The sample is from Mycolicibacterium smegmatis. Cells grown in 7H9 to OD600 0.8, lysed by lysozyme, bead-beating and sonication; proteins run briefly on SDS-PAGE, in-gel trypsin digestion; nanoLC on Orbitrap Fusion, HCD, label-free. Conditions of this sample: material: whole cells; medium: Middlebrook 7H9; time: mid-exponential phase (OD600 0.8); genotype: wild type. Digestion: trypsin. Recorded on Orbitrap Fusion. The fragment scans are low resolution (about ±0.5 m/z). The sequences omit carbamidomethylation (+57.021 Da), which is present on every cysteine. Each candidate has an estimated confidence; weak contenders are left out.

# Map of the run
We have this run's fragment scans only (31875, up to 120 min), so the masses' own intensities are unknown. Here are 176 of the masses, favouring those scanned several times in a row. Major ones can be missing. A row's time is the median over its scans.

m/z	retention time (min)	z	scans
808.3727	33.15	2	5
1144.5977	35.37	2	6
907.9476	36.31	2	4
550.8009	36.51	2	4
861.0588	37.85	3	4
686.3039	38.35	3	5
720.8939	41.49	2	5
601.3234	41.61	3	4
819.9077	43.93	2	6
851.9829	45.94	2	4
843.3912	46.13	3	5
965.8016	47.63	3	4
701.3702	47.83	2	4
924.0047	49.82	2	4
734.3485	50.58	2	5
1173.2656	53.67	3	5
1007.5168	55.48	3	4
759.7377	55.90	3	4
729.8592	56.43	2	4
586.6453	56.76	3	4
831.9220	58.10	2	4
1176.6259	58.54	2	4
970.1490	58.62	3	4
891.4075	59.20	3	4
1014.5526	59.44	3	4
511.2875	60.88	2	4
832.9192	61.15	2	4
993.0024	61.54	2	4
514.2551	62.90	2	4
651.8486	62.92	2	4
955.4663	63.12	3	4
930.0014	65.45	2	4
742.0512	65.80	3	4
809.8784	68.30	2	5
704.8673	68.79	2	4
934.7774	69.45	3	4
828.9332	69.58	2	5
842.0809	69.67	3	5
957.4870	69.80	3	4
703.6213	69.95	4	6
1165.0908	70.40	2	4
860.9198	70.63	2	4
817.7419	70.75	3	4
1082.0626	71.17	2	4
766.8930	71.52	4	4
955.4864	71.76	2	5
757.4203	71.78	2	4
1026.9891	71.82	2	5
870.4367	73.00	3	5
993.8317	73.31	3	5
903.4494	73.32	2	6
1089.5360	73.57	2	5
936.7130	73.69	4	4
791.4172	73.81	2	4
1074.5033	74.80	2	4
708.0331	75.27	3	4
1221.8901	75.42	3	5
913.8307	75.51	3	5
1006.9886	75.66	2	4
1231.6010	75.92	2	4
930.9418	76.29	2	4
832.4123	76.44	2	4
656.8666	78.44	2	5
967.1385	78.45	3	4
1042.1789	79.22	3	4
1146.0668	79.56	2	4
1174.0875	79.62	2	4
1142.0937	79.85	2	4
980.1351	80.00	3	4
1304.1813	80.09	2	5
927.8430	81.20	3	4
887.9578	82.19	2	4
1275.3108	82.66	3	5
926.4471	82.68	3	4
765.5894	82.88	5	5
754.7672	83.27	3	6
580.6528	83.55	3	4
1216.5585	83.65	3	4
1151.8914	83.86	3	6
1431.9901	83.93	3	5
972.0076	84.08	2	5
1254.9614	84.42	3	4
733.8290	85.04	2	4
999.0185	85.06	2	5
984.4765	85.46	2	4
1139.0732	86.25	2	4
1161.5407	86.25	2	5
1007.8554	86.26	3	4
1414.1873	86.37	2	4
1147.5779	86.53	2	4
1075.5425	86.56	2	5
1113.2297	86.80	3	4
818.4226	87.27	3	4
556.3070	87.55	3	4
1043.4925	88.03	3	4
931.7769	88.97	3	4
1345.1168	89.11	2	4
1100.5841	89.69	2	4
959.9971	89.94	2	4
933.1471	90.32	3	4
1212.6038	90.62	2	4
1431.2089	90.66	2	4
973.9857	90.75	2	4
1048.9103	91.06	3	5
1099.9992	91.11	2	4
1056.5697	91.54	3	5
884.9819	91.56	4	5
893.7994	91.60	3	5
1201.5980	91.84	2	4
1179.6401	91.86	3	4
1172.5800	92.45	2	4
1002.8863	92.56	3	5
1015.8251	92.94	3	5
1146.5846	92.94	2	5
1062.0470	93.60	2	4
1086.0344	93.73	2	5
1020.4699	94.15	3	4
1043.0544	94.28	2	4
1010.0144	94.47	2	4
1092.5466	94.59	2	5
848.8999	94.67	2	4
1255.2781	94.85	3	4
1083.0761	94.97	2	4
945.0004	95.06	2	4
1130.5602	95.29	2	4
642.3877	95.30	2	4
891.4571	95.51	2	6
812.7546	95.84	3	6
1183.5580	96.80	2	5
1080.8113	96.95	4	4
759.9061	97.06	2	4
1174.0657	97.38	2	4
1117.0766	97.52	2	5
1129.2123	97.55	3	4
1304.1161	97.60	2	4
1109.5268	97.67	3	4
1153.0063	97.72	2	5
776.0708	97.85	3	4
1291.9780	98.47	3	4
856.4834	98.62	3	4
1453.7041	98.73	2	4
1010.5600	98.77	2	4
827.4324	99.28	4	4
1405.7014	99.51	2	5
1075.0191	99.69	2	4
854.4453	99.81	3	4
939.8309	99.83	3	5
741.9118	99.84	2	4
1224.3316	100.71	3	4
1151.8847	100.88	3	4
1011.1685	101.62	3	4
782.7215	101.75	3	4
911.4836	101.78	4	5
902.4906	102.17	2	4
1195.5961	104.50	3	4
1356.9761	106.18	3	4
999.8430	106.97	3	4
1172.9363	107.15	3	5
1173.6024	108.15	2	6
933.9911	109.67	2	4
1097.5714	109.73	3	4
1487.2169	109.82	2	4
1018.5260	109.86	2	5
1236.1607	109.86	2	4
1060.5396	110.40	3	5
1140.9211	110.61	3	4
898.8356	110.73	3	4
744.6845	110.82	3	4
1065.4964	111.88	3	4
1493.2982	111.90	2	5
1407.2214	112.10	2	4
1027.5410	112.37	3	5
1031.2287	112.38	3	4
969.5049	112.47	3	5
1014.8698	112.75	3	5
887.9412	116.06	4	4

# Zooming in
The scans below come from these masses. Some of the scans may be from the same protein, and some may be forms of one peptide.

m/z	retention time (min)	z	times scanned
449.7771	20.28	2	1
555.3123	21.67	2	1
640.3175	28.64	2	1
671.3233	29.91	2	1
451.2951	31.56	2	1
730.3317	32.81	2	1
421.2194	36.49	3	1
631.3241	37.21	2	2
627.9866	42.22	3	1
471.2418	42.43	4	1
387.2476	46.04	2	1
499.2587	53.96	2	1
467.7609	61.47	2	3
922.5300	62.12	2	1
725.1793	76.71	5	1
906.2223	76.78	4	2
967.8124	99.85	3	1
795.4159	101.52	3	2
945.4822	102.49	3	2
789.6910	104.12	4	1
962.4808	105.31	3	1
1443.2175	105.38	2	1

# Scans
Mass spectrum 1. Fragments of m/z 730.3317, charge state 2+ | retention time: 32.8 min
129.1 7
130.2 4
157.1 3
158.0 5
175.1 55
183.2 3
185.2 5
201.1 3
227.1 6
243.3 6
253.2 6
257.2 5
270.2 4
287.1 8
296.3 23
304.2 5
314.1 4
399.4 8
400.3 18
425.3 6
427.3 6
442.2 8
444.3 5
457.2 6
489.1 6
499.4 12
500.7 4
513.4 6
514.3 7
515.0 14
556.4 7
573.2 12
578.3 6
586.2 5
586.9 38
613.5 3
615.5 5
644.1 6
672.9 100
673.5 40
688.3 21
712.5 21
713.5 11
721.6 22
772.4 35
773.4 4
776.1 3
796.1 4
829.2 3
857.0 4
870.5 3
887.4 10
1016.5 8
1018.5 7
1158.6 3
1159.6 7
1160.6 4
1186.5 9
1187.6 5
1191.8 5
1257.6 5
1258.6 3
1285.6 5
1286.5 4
Sequence: DGDREDWSGPAVR
Probability correct: 99%
From: Phenylalanine--tRNA ligase beta subunit (pheT, I7G3K9)
Fragment matches: 672.9: y12^2, 175.1: y1, 586.9: y10^2, 772.4: y7, 721.6: prec-H2O^2, 688.3: b6, 573.2: b5, 499.4: y5, 887.4: y8, 1186.5: b11, 442.2: y4, 1016.5: y9, 1018.5: b9, 425.3: y4-NH3, 257.2: y2-NH3, 1257.6: a12, 586.2: y6, 1187.6: b11 M+1, 1285.6: b12, 158.0: y1-NH3, 773.4: y7 M+1, 1286.5: b12 M+1, 157.1: y1-H2O, 870.5: y8-NH3

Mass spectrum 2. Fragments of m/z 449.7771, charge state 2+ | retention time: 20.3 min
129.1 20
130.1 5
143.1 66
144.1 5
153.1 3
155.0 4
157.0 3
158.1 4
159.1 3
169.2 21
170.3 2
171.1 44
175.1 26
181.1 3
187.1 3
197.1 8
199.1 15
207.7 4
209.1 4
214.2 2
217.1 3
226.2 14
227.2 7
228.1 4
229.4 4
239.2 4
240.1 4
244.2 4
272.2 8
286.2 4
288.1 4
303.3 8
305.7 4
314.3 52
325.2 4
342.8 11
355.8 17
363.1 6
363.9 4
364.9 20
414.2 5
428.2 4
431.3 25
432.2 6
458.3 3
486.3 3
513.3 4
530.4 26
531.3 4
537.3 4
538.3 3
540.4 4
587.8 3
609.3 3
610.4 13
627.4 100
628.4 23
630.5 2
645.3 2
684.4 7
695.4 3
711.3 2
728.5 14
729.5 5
Sequence: GLTPVQKR
Probability correct: 99%
From: Phenylalanine--tRNA ligase beta subunit (pheT, I7G3K9)
Fragment matches: 627.4: y5, 143.1: a2, 314.3: y5^2, 171.1: b2, 175.1: y1, 530.4: y4, 431.3: y3, 628.4: y5 M+1, 364.9: y6^2, 355.8: y6-H2O^2, 728.5: y6, 610.4: y5-NH3, 272.2: b3, 303.3: y2, 432.2: y3 M+1, 729.5: y6 M+1, 531.3: y4 M+1, 513.3: y4-NH3, 286.2: y2-NH3, 158.1: y1-NH3, 244.2: a3, 153.1: b2-H2O

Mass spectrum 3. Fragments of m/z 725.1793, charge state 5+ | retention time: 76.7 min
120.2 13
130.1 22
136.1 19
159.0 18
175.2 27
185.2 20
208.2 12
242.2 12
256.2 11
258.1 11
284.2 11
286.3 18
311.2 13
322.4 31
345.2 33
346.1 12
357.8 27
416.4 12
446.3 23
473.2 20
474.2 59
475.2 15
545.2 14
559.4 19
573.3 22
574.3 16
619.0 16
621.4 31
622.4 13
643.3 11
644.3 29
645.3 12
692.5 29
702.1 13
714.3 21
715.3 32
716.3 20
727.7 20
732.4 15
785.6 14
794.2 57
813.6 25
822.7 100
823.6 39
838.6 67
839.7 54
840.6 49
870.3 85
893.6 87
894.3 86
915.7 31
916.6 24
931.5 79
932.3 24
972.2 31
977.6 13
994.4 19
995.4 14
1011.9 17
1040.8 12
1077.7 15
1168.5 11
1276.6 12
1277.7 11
Sequence: QPQHVAAVLAGLREPAGPWGPGRPTEAADAFEAVR
Probability correct: 90%
From: Phenylalanine--tRNA ligase beta subunit (pheT, I7G3K9)
Fragment matches: 822.7: y16^2, 893.6: y26^3, 474.2: y4, 345.2: y3, 915.7: y17^2 or b27^3, 621.4: y5, 644.3: b6-NH3, 692.5: y6, 175.2: y1, 573.3: b5-NH3, 473.2: b4-H2O or b9^2, 159.0: immonium W, 1011.9: y30^3, 732.4: b7, 475.2: y4 M+1, 311.2: y5^2, 622.4: y5 M+1, 120.2: immonium F, 416.4: b8^2, 1276.6: y12, 645.3: b6-NH3 M+1, 208.2: b2-H2O, 643.3: y18^3 or b6-H2O, 256.2: y2-H2O, 1277.7: y12 M+1

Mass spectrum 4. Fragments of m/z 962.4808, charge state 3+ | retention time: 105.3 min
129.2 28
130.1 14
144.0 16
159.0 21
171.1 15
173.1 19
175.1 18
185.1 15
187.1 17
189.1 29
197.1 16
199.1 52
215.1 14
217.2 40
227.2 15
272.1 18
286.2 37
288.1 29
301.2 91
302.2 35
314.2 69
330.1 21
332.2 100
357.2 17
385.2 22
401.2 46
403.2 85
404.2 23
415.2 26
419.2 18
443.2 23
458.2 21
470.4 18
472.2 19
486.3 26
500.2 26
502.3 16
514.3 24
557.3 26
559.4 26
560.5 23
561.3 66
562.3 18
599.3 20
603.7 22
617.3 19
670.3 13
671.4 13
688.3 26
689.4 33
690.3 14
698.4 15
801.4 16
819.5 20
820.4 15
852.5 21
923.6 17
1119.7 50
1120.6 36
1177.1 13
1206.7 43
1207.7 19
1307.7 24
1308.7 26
Sequence: DTDAMTALLADDVVFTSPVAYKPYPGK
Probability correct: 99%
From: NADH:flavin oxidoreductase/nadh oxidase (MSMEI_6426, I7GB82)
Fragment matches: 332.2: b3, 301.2: y3, 403.2: b4, 314.2: b3-H2O, 561.3: y5, 199.1: b2-H2O, 1119.7: y10, 1206.7: y11, 217.2: b2, 1120.6: y10 M+1, 689.4: y6, 189.1: a2, 688.3: b7-H2O, 1307.7: y12, 404.2: b4 M+1, 385.2: b4-H2O, 852.5: y7, 819.5: b8, 617.3: b6-H2O, 1207.7: y11 M+1, 562.3: y5 M+1, 923.6: y8 or b18-H2O^2, 801.4: b8-H2O, 690.3: y6 M+1, 1177.1: y22^2

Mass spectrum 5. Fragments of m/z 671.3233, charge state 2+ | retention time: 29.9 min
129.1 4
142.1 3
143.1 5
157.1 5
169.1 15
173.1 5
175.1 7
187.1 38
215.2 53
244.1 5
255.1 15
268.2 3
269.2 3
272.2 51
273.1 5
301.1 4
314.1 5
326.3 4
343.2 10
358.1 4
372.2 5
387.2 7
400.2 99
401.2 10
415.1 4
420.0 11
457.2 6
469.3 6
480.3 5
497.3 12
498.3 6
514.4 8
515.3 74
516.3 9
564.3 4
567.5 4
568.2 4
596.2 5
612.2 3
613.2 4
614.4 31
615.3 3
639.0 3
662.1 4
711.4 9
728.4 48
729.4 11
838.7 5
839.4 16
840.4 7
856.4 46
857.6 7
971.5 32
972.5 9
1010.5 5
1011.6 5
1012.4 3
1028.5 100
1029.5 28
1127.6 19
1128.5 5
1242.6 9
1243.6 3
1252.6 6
Sequence: VDVGDQNVDGAPR
Probability correct: 99%
From: Phenylalanine--tRNA ligase beta subunit (pheT, I7G3K9)
Fragment matches: 1028.5: y10, 400.2: y4, 515.3: y5, 215.2: b2, 272.2: y2, 728.4: y7, 856.4: y8, 187.1: a2, 971.5: y9, 614.4: y6, 1029.5: y10 M+1, 1127.6: y11, 839.4: y8-NH3, 255.1: y2-NH3, 497.3: y5-H2O, 729.4: y7 M+1, 420.0: y8-H2O^2, 401.2: y4 M+1, 343.2: y3, 1242.6: y12, 972.5: y9 M+1, 711.4: y7-NH3 or b7-NH3, 516.3: y5 M+1, 857.6: y8 M+1, 840.4: y8-NH3 M+1, 175.1: y1, 469.3: b5-NH3, 1011.6: y10-NH3, 1010.5: y10-H2O, 314.1: b3, 1128.5: y11 M+1, 157.1: y1-H2O, 564.3: y11^2, 326.3: y3-NH3, 1012.4: y10-NH3 M+1, 615.3: y6 M+1, 1243.6: y12 M+1

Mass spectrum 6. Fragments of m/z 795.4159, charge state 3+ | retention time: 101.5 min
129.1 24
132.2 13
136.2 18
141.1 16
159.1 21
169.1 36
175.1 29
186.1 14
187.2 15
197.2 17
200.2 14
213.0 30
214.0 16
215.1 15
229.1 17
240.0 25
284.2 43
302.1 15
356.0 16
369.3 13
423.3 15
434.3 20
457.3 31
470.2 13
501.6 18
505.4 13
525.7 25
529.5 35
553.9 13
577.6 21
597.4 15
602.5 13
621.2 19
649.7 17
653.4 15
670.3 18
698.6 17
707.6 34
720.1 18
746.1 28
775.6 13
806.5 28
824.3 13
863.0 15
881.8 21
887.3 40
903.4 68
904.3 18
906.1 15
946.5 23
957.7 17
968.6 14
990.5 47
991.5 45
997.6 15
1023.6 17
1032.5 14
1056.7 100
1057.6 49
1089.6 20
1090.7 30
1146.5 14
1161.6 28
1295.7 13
Sequence: FGLRPVTGIDPAAVSPWWMQR
Probability correct: 99%
From: Phenylalanine--tRNA ligase beta subunit (pheT, I7G3K9)
Fragment matches: 1056.7: b10, 903.4: y6, 1057.6: b10 M+1, 990.5: y7, 457.3: b4-NH3, 1090.7: y19^2, 175.1: y1, 806.5: y5, 159.1: immonium W, 577.6: b11^2, 434.3: y3, 1089.6: y8, 670.3: b6, 904.3: y6 M+1, 653.4: b6-NH3, 187.2: b2-H2O, 1295.7: b13

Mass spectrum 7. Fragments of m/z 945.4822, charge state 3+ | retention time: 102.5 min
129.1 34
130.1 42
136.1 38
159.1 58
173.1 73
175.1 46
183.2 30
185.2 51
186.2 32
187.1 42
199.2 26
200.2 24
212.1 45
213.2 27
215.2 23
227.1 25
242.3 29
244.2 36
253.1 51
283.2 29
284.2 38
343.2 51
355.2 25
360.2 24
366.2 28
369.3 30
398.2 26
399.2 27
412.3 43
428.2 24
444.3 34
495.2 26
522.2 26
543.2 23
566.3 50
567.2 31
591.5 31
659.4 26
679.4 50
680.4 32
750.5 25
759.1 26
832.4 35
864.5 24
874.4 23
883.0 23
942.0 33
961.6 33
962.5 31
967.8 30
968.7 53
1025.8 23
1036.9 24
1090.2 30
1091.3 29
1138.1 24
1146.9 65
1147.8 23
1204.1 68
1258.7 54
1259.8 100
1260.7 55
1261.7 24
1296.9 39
Sequence: DGAGELLEDVRLFDVYTGPQIGEGRK
Probability correct: 90%
From: Phenylalanine--tRNA ligase beta subunit (pheT, I7G3K9)
Fragment matches: 173.1: b2, 1146.9: y20^2, 136.1: immonium Y, 244.2: b3, 129.1: y1-H2O, 1090.2: y19^2, 967.8: y17^2 or b18-NH3^2, 283.2: b4-H2O, 659.4: y6, 864.5: y23^3, 360.2: y3, 543.2: b6, 1025.8: y18^2

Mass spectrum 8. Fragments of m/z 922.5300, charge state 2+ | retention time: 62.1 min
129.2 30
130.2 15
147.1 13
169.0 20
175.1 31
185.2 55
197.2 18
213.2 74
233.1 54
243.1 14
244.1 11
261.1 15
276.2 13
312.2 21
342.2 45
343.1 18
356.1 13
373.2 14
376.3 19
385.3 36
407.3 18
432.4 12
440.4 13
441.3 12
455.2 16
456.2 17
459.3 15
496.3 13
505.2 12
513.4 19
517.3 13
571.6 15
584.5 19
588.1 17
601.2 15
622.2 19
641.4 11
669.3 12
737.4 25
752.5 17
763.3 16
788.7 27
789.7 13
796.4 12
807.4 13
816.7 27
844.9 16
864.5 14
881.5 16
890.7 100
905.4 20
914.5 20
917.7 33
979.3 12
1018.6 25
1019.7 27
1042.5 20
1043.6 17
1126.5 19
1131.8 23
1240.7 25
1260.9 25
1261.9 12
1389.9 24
Sequence: VIEIEELTEFKKPIR
Probability correct: 99%
From: Phenylalanine--tRNA ligase beta subunit (pheT, I7G3K9)
Fragment matches: 213.2: b2, 185.2: a2, 342.2: b3, 385.3: y3, 917.7: y7, 175.1: y1, 816.7: y13^2, 788.7: y6, 1260.9: y10, 1018.6: y8, 1389.9: y11, 1131.8: y9, 513.4: y4, 584.5: b5, 455.2: b4, 459.3: y7^2, 789.7: y6 M+1, 1261.9: y10 M+1, 641.4: y5

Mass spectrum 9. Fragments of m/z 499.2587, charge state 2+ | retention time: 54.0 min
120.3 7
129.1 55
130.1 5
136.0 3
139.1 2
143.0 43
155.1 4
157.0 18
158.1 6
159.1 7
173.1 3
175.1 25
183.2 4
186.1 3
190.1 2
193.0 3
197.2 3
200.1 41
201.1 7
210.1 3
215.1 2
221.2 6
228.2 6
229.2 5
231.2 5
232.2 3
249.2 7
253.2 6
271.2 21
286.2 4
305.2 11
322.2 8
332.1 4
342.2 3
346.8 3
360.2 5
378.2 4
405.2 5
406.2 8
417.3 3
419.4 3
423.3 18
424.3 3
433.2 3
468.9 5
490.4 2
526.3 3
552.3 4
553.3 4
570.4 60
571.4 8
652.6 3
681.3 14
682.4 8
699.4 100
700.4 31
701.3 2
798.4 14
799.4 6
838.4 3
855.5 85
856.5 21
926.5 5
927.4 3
Sequence: AAGVEFTFR
Probability correct: 99%
From: Phenylalanine--tRNA ligase beta subunit (pheT, I7G3K9)
Fragment matches: 699.4: y5, 855.5: y7, 570.4: y4, 143.0: b2, 200.1: b3, 700.4: y5 M+1, 175.1: y1, 856.5: y7 M+1, 271.2: a4, 423.3: y3, 157.0: y1-H2O, 681.3: y5-H2O, 798.4: y6, 305.2: y2-NH3, 406.2: y3-NH3, 322.2: y2, 571.4: y4 M+1, 120.3: immonium F, 799.4: y6 M+1, 926.5: y8, 405.2: y3-H2O, 553.3: y4-NH3, 552.3: y4-H2O, 838.4: y7-NH3, 927.4: y8 M+1, 424.3: y3 M+1

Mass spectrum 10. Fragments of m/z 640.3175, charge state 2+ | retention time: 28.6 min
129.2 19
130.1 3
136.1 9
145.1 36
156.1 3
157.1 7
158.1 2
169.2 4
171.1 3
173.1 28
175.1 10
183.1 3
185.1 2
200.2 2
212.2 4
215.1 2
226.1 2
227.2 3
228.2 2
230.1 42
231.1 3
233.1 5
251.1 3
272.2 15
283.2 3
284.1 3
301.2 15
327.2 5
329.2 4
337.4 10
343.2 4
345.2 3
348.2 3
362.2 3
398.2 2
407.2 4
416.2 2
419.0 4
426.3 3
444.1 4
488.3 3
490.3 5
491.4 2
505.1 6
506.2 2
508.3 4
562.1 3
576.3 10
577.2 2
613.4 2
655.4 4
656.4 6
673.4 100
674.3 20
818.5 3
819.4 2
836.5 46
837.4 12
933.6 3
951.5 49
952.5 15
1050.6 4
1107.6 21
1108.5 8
Sequence: TAGVDYPAGTTAR
Probability correct: 99%
From: Phenylalanine--tRNA ligase beta subunit (pheT, I7G3K9)
Fragment matches: 673.4: y7, 951.5: y9, 836.5: y8, 230.1: b3, 145.1: a2, 173.1: b2, 1107.6: y11, 674.3: y7 M+1, 301.2: a4, 952.5: y9 M+1, 837.4: y8 M+1, 576.3: y6, 337.4: y7^2, 175.1: y1, 136.1: immonium Y, 1108.5: y11 M+1, 157.1: y1-H2O, 505.1: y5, 656.4: y7-NH3, 1050.6: y10, 212.2: b3-H2O, 444.1: b5, 655.4: y7-H2O, 426.3: b5-H2O, 488.3: y5-NH3, 818.5: y8-H2O, 577.2: y6 M+1, 416.2: a5, 506.2: y5 M+1

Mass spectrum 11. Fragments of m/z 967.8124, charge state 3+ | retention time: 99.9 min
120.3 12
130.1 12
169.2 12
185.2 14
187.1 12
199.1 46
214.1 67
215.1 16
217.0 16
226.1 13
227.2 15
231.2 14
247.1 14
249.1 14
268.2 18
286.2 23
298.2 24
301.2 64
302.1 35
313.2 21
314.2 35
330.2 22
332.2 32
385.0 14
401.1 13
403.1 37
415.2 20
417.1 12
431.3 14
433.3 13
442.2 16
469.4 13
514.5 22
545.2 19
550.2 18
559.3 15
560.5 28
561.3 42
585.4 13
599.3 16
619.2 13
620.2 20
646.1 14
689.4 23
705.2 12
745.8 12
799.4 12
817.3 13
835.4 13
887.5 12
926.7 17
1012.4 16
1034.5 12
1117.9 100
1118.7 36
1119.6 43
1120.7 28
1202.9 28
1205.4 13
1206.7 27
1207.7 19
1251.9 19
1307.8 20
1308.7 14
Compared with scan 4, this peptide measures about 15.99 Da heavier. The peaks in common include scan 4's b3, b4, y3, y5, y6, y10, y11 and y12. Moved by the same mass: scan 4's b8 to 835.4.
Sequence: DTDAM[+15.9949]TALLADDVVFTSPVAYKPYPGK
Probability correct: 90%
From: NADH:flavin oxidoreductase/nadh oxidase (MSMEI_6426, I7GB82)
Fragment matches: 301.2: y3, 199.1: b2-H2O, 1119.6: y10, 561.3: y5, 403.1: b4, 314.2: b3-H2O, 332.2: b3, 560.5: y10^2, 1120.7: y10 M+1, 1206.7: y11, 689.4: y6, 1307.8: y12, 1207.7: y11 M+1, 550.2: b5, 217.0: b2, 1308.7: y12 M+1, 835.4: b8, 120.3: immonium F, 187.1: y2-NH3, 130.1: y1-NH3

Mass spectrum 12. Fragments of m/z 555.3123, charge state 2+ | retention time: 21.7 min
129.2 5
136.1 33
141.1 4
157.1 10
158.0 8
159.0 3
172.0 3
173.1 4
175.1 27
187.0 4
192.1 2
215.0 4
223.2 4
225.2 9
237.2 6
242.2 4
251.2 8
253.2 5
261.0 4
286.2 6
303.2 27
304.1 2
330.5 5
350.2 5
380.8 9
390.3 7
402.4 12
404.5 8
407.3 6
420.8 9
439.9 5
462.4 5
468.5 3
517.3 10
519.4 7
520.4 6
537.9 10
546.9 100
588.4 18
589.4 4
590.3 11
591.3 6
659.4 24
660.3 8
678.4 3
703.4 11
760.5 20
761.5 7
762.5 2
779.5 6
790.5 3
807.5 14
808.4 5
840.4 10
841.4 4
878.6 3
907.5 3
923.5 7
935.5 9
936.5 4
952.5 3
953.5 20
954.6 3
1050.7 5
Sequence: RLHLASEAGR
Probability correct: 99%
From: Phenylalanine--tRNA ligase beta subunit (pheT, I7G3K9)
Fragment matches: 303.2: y3, 175.1: y1, 953.5: y9, 807.5: b7, 703.4: y7, 590.3: y6, 157.1: y1-H2O, 840.4: y8, 420.8: y8^2, 935.5: b9, 251.2: y5-H2O^2, 390.3: b3-NH3, 779.5: a7, 407.3: b3, 520.4: b4, 286.2: y3-NH3, 253.2: b2-NH3, 808.4: b7 M+1, 129.2: a1, 841.4: y8 M+1, 242.2: a2, 215.0: y2-NH3, 954.6: y9 M+1, 790.5: b7-NH3, 678.4: b6, 907.5: a9, 878.6: b8

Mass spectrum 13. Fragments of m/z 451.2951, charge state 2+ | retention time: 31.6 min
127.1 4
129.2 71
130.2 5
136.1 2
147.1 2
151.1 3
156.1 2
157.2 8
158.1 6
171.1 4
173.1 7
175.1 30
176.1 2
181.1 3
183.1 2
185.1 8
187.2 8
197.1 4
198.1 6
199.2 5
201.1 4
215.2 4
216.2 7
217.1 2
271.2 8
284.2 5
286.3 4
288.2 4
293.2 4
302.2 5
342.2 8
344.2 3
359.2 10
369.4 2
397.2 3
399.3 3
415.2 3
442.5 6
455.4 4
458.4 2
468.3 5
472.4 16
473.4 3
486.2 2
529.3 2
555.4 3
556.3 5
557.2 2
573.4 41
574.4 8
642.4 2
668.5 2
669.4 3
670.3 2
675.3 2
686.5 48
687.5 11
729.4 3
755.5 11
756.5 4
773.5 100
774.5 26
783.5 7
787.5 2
Sequence: KSLTLALR
Probability correct: 99%
From: Phenylalanine--tRNA ligase beta subunit (pheT, I7G3K9)
Fragment matches: 773.5: y7, 686.5: y6, 573.4: y5, 175.1: y1, 774.5: y7 M+1, 472.4: y4, 755.5: y7-H2O, 687.5: y6 M+1, 359.2: y3, 157.2: y1-H2O, 342.2: y3-NH3, 574.4: y5 M+1, 216.2: b2, 198.1: b2-H2O, 288.2: y2, 455.4: y4-NH3, 669.4: y6-NH3, 473.4: y4 M+1, 555.4: y5-H2O, 668.5: y6-H2O

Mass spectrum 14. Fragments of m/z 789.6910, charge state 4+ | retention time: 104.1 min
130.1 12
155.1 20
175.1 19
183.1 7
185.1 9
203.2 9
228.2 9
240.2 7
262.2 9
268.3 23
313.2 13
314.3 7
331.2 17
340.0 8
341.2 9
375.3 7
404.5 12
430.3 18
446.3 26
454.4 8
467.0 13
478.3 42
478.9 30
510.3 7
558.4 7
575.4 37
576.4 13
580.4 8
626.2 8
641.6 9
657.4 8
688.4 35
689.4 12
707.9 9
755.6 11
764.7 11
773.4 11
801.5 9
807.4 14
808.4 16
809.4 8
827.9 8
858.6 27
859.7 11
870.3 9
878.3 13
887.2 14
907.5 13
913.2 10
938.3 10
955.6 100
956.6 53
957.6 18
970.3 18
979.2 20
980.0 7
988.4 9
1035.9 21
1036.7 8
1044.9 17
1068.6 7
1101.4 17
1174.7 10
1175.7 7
Sequence: TTQVLNPLESDRPHLATTLLPGLLEALSR
Probability correct: 99%
From: Phenylalanine--tRNA ligase beta subunit (pheT, I7G3K9)
Fragment matches: 955.6: y9, 956.6: y9 M+1, 478.3: y9^2, 575.4: y5, 688.4: y6, 858.6: y8, 446.3: y4, 175.1: y1, 430.3: b4, 1101.4: b20^2, 331.2: b3, 1044.9: b19^2, 887.2: b16^2, 576.4: y5 M+1, 313.2: b3-H2O, 689.4: y6 M+1, 859.7: y8 M+1, 801.5: y7, 988.4: b18^2, 203.2: b2, 262.2: y2, 185.1: b2-H2O, 657.4: b6, 375.3: y3, 558.4: y5-NH3, 1068.6: y10

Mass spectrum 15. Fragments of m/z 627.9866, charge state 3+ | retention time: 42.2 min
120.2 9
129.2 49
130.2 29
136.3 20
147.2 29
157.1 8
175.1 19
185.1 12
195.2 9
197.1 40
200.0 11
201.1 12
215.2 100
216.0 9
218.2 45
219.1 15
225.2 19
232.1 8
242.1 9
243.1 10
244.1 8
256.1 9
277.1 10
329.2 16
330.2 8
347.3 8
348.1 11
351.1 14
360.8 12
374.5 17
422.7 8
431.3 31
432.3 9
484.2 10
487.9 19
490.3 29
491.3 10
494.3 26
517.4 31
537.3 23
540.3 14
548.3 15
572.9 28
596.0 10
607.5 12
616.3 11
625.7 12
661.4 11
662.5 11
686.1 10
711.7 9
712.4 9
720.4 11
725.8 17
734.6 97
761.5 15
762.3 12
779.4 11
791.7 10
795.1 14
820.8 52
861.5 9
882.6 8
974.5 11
Sequence: EIGDPNGRDHALIFEAK
Probability correct: 99%
From: NADH:flavin oxidoreductase/nadh oxidase (MSMEI_6426, I7GB82)
Fragment matches: 215.2: a2, 734.6: y13^2, 820.8: y15^2, 129.2: y1-H2O, 218.2: y2, 147.2: y1, 494.3: y4, 225.2: b2-H2O, 329.2: y3-H2O, 360.8: y6^2, 607.5: y5, 201.1: y2-NH3, 720.4: y6, 243.1: b2, 791.7: y7 or y14^2, 686.1: y12^2 or b13-H2O^2, 120.2: immonium F, 347.3: y3

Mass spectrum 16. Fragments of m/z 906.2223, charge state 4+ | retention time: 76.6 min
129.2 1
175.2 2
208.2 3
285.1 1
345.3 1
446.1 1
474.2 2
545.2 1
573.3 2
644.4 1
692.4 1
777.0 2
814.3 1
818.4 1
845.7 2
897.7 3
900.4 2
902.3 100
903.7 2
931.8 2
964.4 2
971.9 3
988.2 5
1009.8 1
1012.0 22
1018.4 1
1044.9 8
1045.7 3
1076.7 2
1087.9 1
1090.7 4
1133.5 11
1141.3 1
Sequence: QPQHVAAVLAGLREPAGPWGPGRPTEAADAFEAVR
Probability correct: 90%
From: Phenylalanine--tRNA ligase beta subunit (pheT, I7G3K9)
Fragment matches: 1012.0: y30^3, 988.2: y29^3, 208.2: b2-H2O, 573.3: b5-NH3, 1076.7: y21^2

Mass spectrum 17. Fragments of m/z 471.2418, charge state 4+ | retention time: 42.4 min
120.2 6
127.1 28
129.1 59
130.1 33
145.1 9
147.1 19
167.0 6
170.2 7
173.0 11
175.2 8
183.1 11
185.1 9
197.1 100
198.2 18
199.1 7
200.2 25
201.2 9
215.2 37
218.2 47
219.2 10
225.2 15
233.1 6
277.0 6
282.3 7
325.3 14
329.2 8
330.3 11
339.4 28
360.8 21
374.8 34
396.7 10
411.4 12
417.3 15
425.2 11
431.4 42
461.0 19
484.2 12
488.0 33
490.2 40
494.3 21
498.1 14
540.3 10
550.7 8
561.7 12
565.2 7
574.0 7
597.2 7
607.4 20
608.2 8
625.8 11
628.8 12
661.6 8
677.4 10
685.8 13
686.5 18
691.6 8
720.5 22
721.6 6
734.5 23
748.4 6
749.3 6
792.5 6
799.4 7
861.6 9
The same neutral mass as scan 15, at another charge and at about the same time. Recurring here: that scan's y1, y2, y4, y5, y6, y6^2 and y13^2.
Sequence: EIGDPNGRDHALIFEAK
Probability correct: 99%
From: NADH:flavin oxidoreductase/nadh oxidase (MSMEI_6426, I7GB82)
Fragment matches: 129.1: y1-H2O, 218.2: y2, 490.2: y13^3, 215.2: a2, 200.2: y2-H2O, 734.5: y13^2, 720.5: y6, 494.3: y4, 360.8: y6^2, 607.4: y5, 147.1: y1, 225.2: b2-H2O, 685.8: y12^2 or b13-H2O^2, 411.4: b8-H2O^2, 329.2: y3-H2O, 608.2: y5 M+1, 282.3: b3-H2O, 721.6: y6 M+1, 120.2: immonium F

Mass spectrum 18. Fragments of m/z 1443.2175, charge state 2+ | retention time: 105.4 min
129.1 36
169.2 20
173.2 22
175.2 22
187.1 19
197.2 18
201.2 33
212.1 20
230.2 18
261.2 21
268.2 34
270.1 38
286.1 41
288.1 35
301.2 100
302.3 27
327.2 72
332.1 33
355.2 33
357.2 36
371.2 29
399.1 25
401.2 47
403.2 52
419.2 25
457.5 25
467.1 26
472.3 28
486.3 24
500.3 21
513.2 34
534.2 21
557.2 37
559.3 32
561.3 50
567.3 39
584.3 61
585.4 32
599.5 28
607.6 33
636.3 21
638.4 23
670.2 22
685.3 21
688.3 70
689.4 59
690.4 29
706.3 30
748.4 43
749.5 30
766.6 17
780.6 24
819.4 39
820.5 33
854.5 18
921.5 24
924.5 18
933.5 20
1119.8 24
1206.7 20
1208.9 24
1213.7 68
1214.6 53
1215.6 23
The same neutral mass as scan 4, in a different charge state and at about the same time. Shared peaks include that scan's b3, b4, b8, y3, y5 and y11.
Sequence: DTDAMTALLADDVVFTSPVAYKPYPGK
Probability correct: 90%
From: NADH:flavin oxidoreductase/nadh oxidase (MSMEI_6426, I7GB82)
Fragment matches: 301.2: y3, 688.3: b7-H2O, 403.2: b4, 561.3: y5, 819.4: b8, 129.1: y1-H2O, 332.1: b3, 706.3: b7, 534.2: b5, 1206.7: y11, 187.1: y2-NH3

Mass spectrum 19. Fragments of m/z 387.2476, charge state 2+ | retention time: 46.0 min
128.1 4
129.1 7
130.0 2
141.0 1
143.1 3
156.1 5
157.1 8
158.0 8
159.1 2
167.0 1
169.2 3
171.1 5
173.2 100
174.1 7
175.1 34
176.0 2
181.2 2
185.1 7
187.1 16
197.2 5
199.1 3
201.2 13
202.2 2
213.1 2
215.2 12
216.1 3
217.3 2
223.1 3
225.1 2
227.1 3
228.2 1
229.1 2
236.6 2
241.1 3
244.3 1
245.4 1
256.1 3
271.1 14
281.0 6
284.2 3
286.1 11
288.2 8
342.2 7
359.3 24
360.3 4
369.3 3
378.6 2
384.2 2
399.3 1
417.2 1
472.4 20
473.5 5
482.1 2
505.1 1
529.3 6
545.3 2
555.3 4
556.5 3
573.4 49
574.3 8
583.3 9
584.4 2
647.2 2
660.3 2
Compared with scan 13, the neutral mass is about 128.10 Da lighter. Shared peaks include scan 13's y1, y2, y3, y4 and y5.
Sequence: SLTLALR
Probability correct: 99%
From: Phenylalanine--tRNA ligase beta subunit (pheT, I7G3K9)
Fragment matches: 173.2: a2, 573.4: y5, 175.1: y1, 359.3: y3, 472.4: y4, 271.1: y2-NH3, 201.2: b2, 574.3: y5 M+1, 157.1: y1-H2O, 288.2: y2, 342.2: y3-NH3, 473.5: y4 M+1, 555.3: y5-H2O, 360.3: y3 M+1, 284.2: b3-H2O

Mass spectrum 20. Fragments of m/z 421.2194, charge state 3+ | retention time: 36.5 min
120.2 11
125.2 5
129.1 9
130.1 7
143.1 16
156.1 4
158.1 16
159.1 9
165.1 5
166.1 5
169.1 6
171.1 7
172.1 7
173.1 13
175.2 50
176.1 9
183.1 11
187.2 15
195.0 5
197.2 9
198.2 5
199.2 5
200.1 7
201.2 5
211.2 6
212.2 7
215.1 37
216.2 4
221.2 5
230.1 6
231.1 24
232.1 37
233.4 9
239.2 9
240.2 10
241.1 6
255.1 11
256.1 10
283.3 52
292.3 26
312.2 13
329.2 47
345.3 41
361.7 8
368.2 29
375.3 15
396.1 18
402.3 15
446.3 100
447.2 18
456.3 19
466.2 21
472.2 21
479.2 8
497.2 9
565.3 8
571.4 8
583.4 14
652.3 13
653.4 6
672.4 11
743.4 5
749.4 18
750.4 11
Sequence: AAQELPWHPGR
Probability correct: 99%
From: Phenylalanine--tRNA ligase beta subunit (pheT, I7G3K9)
Fragment matches: 175.2: y1, 329.2: y3, 232.1: y2, 215.1: y2-NH3, 466.2: y4, 749.4: y6, 143.1: b2, 158.1: y1-NH3, 375.3: y6^2, 312.2: y3-NH3, 652.3: y5, 750.4: y6 M+1, 159.1: immonium W, 653.4: y5 M+1, 125.2: b2-H2O, 165.1: y3^2

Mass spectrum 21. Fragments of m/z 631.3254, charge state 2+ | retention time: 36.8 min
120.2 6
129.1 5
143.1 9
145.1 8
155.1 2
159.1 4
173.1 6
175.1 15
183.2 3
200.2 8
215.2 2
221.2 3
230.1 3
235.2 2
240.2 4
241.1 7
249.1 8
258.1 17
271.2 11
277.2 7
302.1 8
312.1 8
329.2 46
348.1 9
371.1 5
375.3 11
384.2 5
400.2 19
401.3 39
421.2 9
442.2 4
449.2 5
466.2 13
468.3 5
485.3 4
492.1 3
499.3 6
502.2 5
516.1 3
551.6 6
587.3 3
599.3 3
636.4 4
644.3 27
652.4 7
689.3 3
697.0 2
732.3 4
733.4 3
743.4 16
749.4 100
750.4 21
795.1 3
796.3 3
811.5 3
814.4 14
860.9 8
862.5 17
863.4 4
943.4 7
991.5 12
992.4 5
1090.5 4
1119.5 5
Same neutral mass as scan 20, at another charge and at about the same time. Recurring here: scan 20's b2, y1, y3, y4, y5, y6 and y6^2.
Sequence: AAQELPWHPGR
Probability correct: 99%
From: Phenylalanine--tRNA ligase beta subunit (pheT, I7G3K9)
Fragment matches: 749.4: y6, 329.2: y3, 750.4: y6 M+1, 400.2: b4, 862.5: y7, 175.1: y1, 466.2: y4, 991.5: y8, 271.2: b3, 375.3: y6^2, 143.1: b2, 312.1: y3-NH3, 652.4: y5, 992.4: y8 M+1, 449.2: y4-NH3, 1119.5: y9, 863.4: y7 M+1, 485.3: a5, 159.1: immonium W, 732.3: y6-NH3, 796.3: b7

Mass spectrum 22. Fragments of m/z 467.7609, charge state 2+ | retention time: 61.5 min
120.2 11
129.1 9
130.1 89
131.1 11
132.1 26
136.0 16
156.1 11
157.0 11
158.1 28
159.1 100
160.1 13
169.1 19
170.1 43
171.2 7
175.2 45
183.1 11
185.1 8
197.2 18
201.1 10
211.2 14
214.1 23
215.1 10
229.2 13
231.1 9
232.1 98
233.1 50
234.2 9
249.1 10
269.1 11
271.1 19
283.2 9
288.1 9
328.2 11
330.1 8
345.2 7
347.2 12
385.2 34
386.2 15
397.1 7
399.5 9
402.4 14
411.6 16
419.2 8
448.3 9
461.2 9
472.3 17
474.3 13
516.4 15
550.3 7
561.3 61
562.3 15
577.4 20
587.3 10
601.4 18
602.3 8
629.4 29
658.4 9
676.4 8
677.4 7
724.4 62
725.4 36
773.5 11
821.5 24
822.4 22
Sequence: IPYSWLR
Probability correct: 99%
From: Phenylalanine--tRNA ligase beta subunit (pheT, I7G3K9)
Fragment matches: 159.1: immonium W, 724.4: y5, 561.3: y4, 175.2: y1, 725.4: y5 M+1, 629.4: b5-H2O, 821.5: y6, 136.0: immonium Y, 562.3: y4 M+1, 211.2: b2, 474.3: y3, 183.1: a2, 461.2: b4, 288.1: y2

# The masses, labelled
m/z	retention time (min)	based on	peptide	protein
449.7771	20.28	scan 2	GLTPVQKR	pheT
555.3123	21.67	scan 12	RLHLASEAGR	pheT
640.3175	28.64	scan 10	TAGVDYPAGTTAR	pheT
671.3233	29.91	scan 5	VDVGDQNVDGAPR	pheT
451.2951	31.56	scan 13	KSLTLALR	pheT
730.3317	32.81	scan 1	DGDREDWSGPAVR	pheT
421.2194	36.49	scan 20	AAQELPWHPGR	pheT
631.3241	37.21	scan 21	AAQELPWHPGR	pheT
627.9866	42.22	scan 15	EIGDPNGRDHALIFEAK	NADH:flavin oxidoreductase/nadh oxidase (I7GB82)
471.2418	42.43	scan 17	EIGDPNGRDHALIFEAK	NADH:flavin oxidoreductase/nadh oxidase (I7GB82)
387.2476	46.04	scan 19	SLTLALR	pheT
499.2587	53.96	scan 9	AAGVEFTFR	pheT
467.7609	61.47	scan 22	IPYSWLR	pheT
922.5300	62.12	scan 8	VIEIEELTEFKKPIR	pheT
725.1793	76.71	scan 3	QPQHVAAVLAGLREPAGPWGPGRPTEAADAFEAVR	pheT
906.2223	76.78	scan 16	QPQHVAAVLAGLREPAGPWGPGRPTEAADAFEAVR	pheT
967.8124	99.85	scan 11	DTDAM[+15.9949]TALLADDVVFTSPVAYKPYPGK	NADH:flavin oxidoreductase/nadh oxidase (I7GB82)
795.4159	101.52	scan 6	FGLRPVTGIDPAAVSPWWMQR	pheT
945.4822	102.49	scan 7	DGAGELLEDVRLFDVYTGPQIGEGRK	pheT
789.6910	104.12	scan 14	TTQVLNPLESDRPHLATTLLPGLLEALSR	pheT
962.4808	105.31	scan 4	DTDAMTALLADDVVFTSPVAYKPYPGK	NADH:flavin oxidoreductase/nadh oxidase (I7GB82)
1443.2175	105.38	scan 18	DTDAMTALLADDVVFTSPVAYKPYPGK	NADH:flavin oxidoreductase/nadh oxidase (I7GB82)

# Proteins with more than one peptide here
- Scans 1, 2, 3, 5, 6, 7, 8, 9, 10, 12, 13, 14, 16, 19, 20, 21 and 22: 15 peptides of Phenylalanine--tRNA ligase beta subunit (pheT, I7G3K9). These scans cover residues 3-9, 55-69, 73-85, 227-247, 360-369, 408-420, 429-441, 500-507, 548-576, 627-661, 666-685 and 766-798 of its 832 residues.
- Scans 4, 11, 15, 17 and 18: 2 peptides of NADH:flavin oxidoreductase/nadh oxidase (MSMEI_6426, I7GB82). These scans cover residues 12-38 and 60-76 of its 131 residues.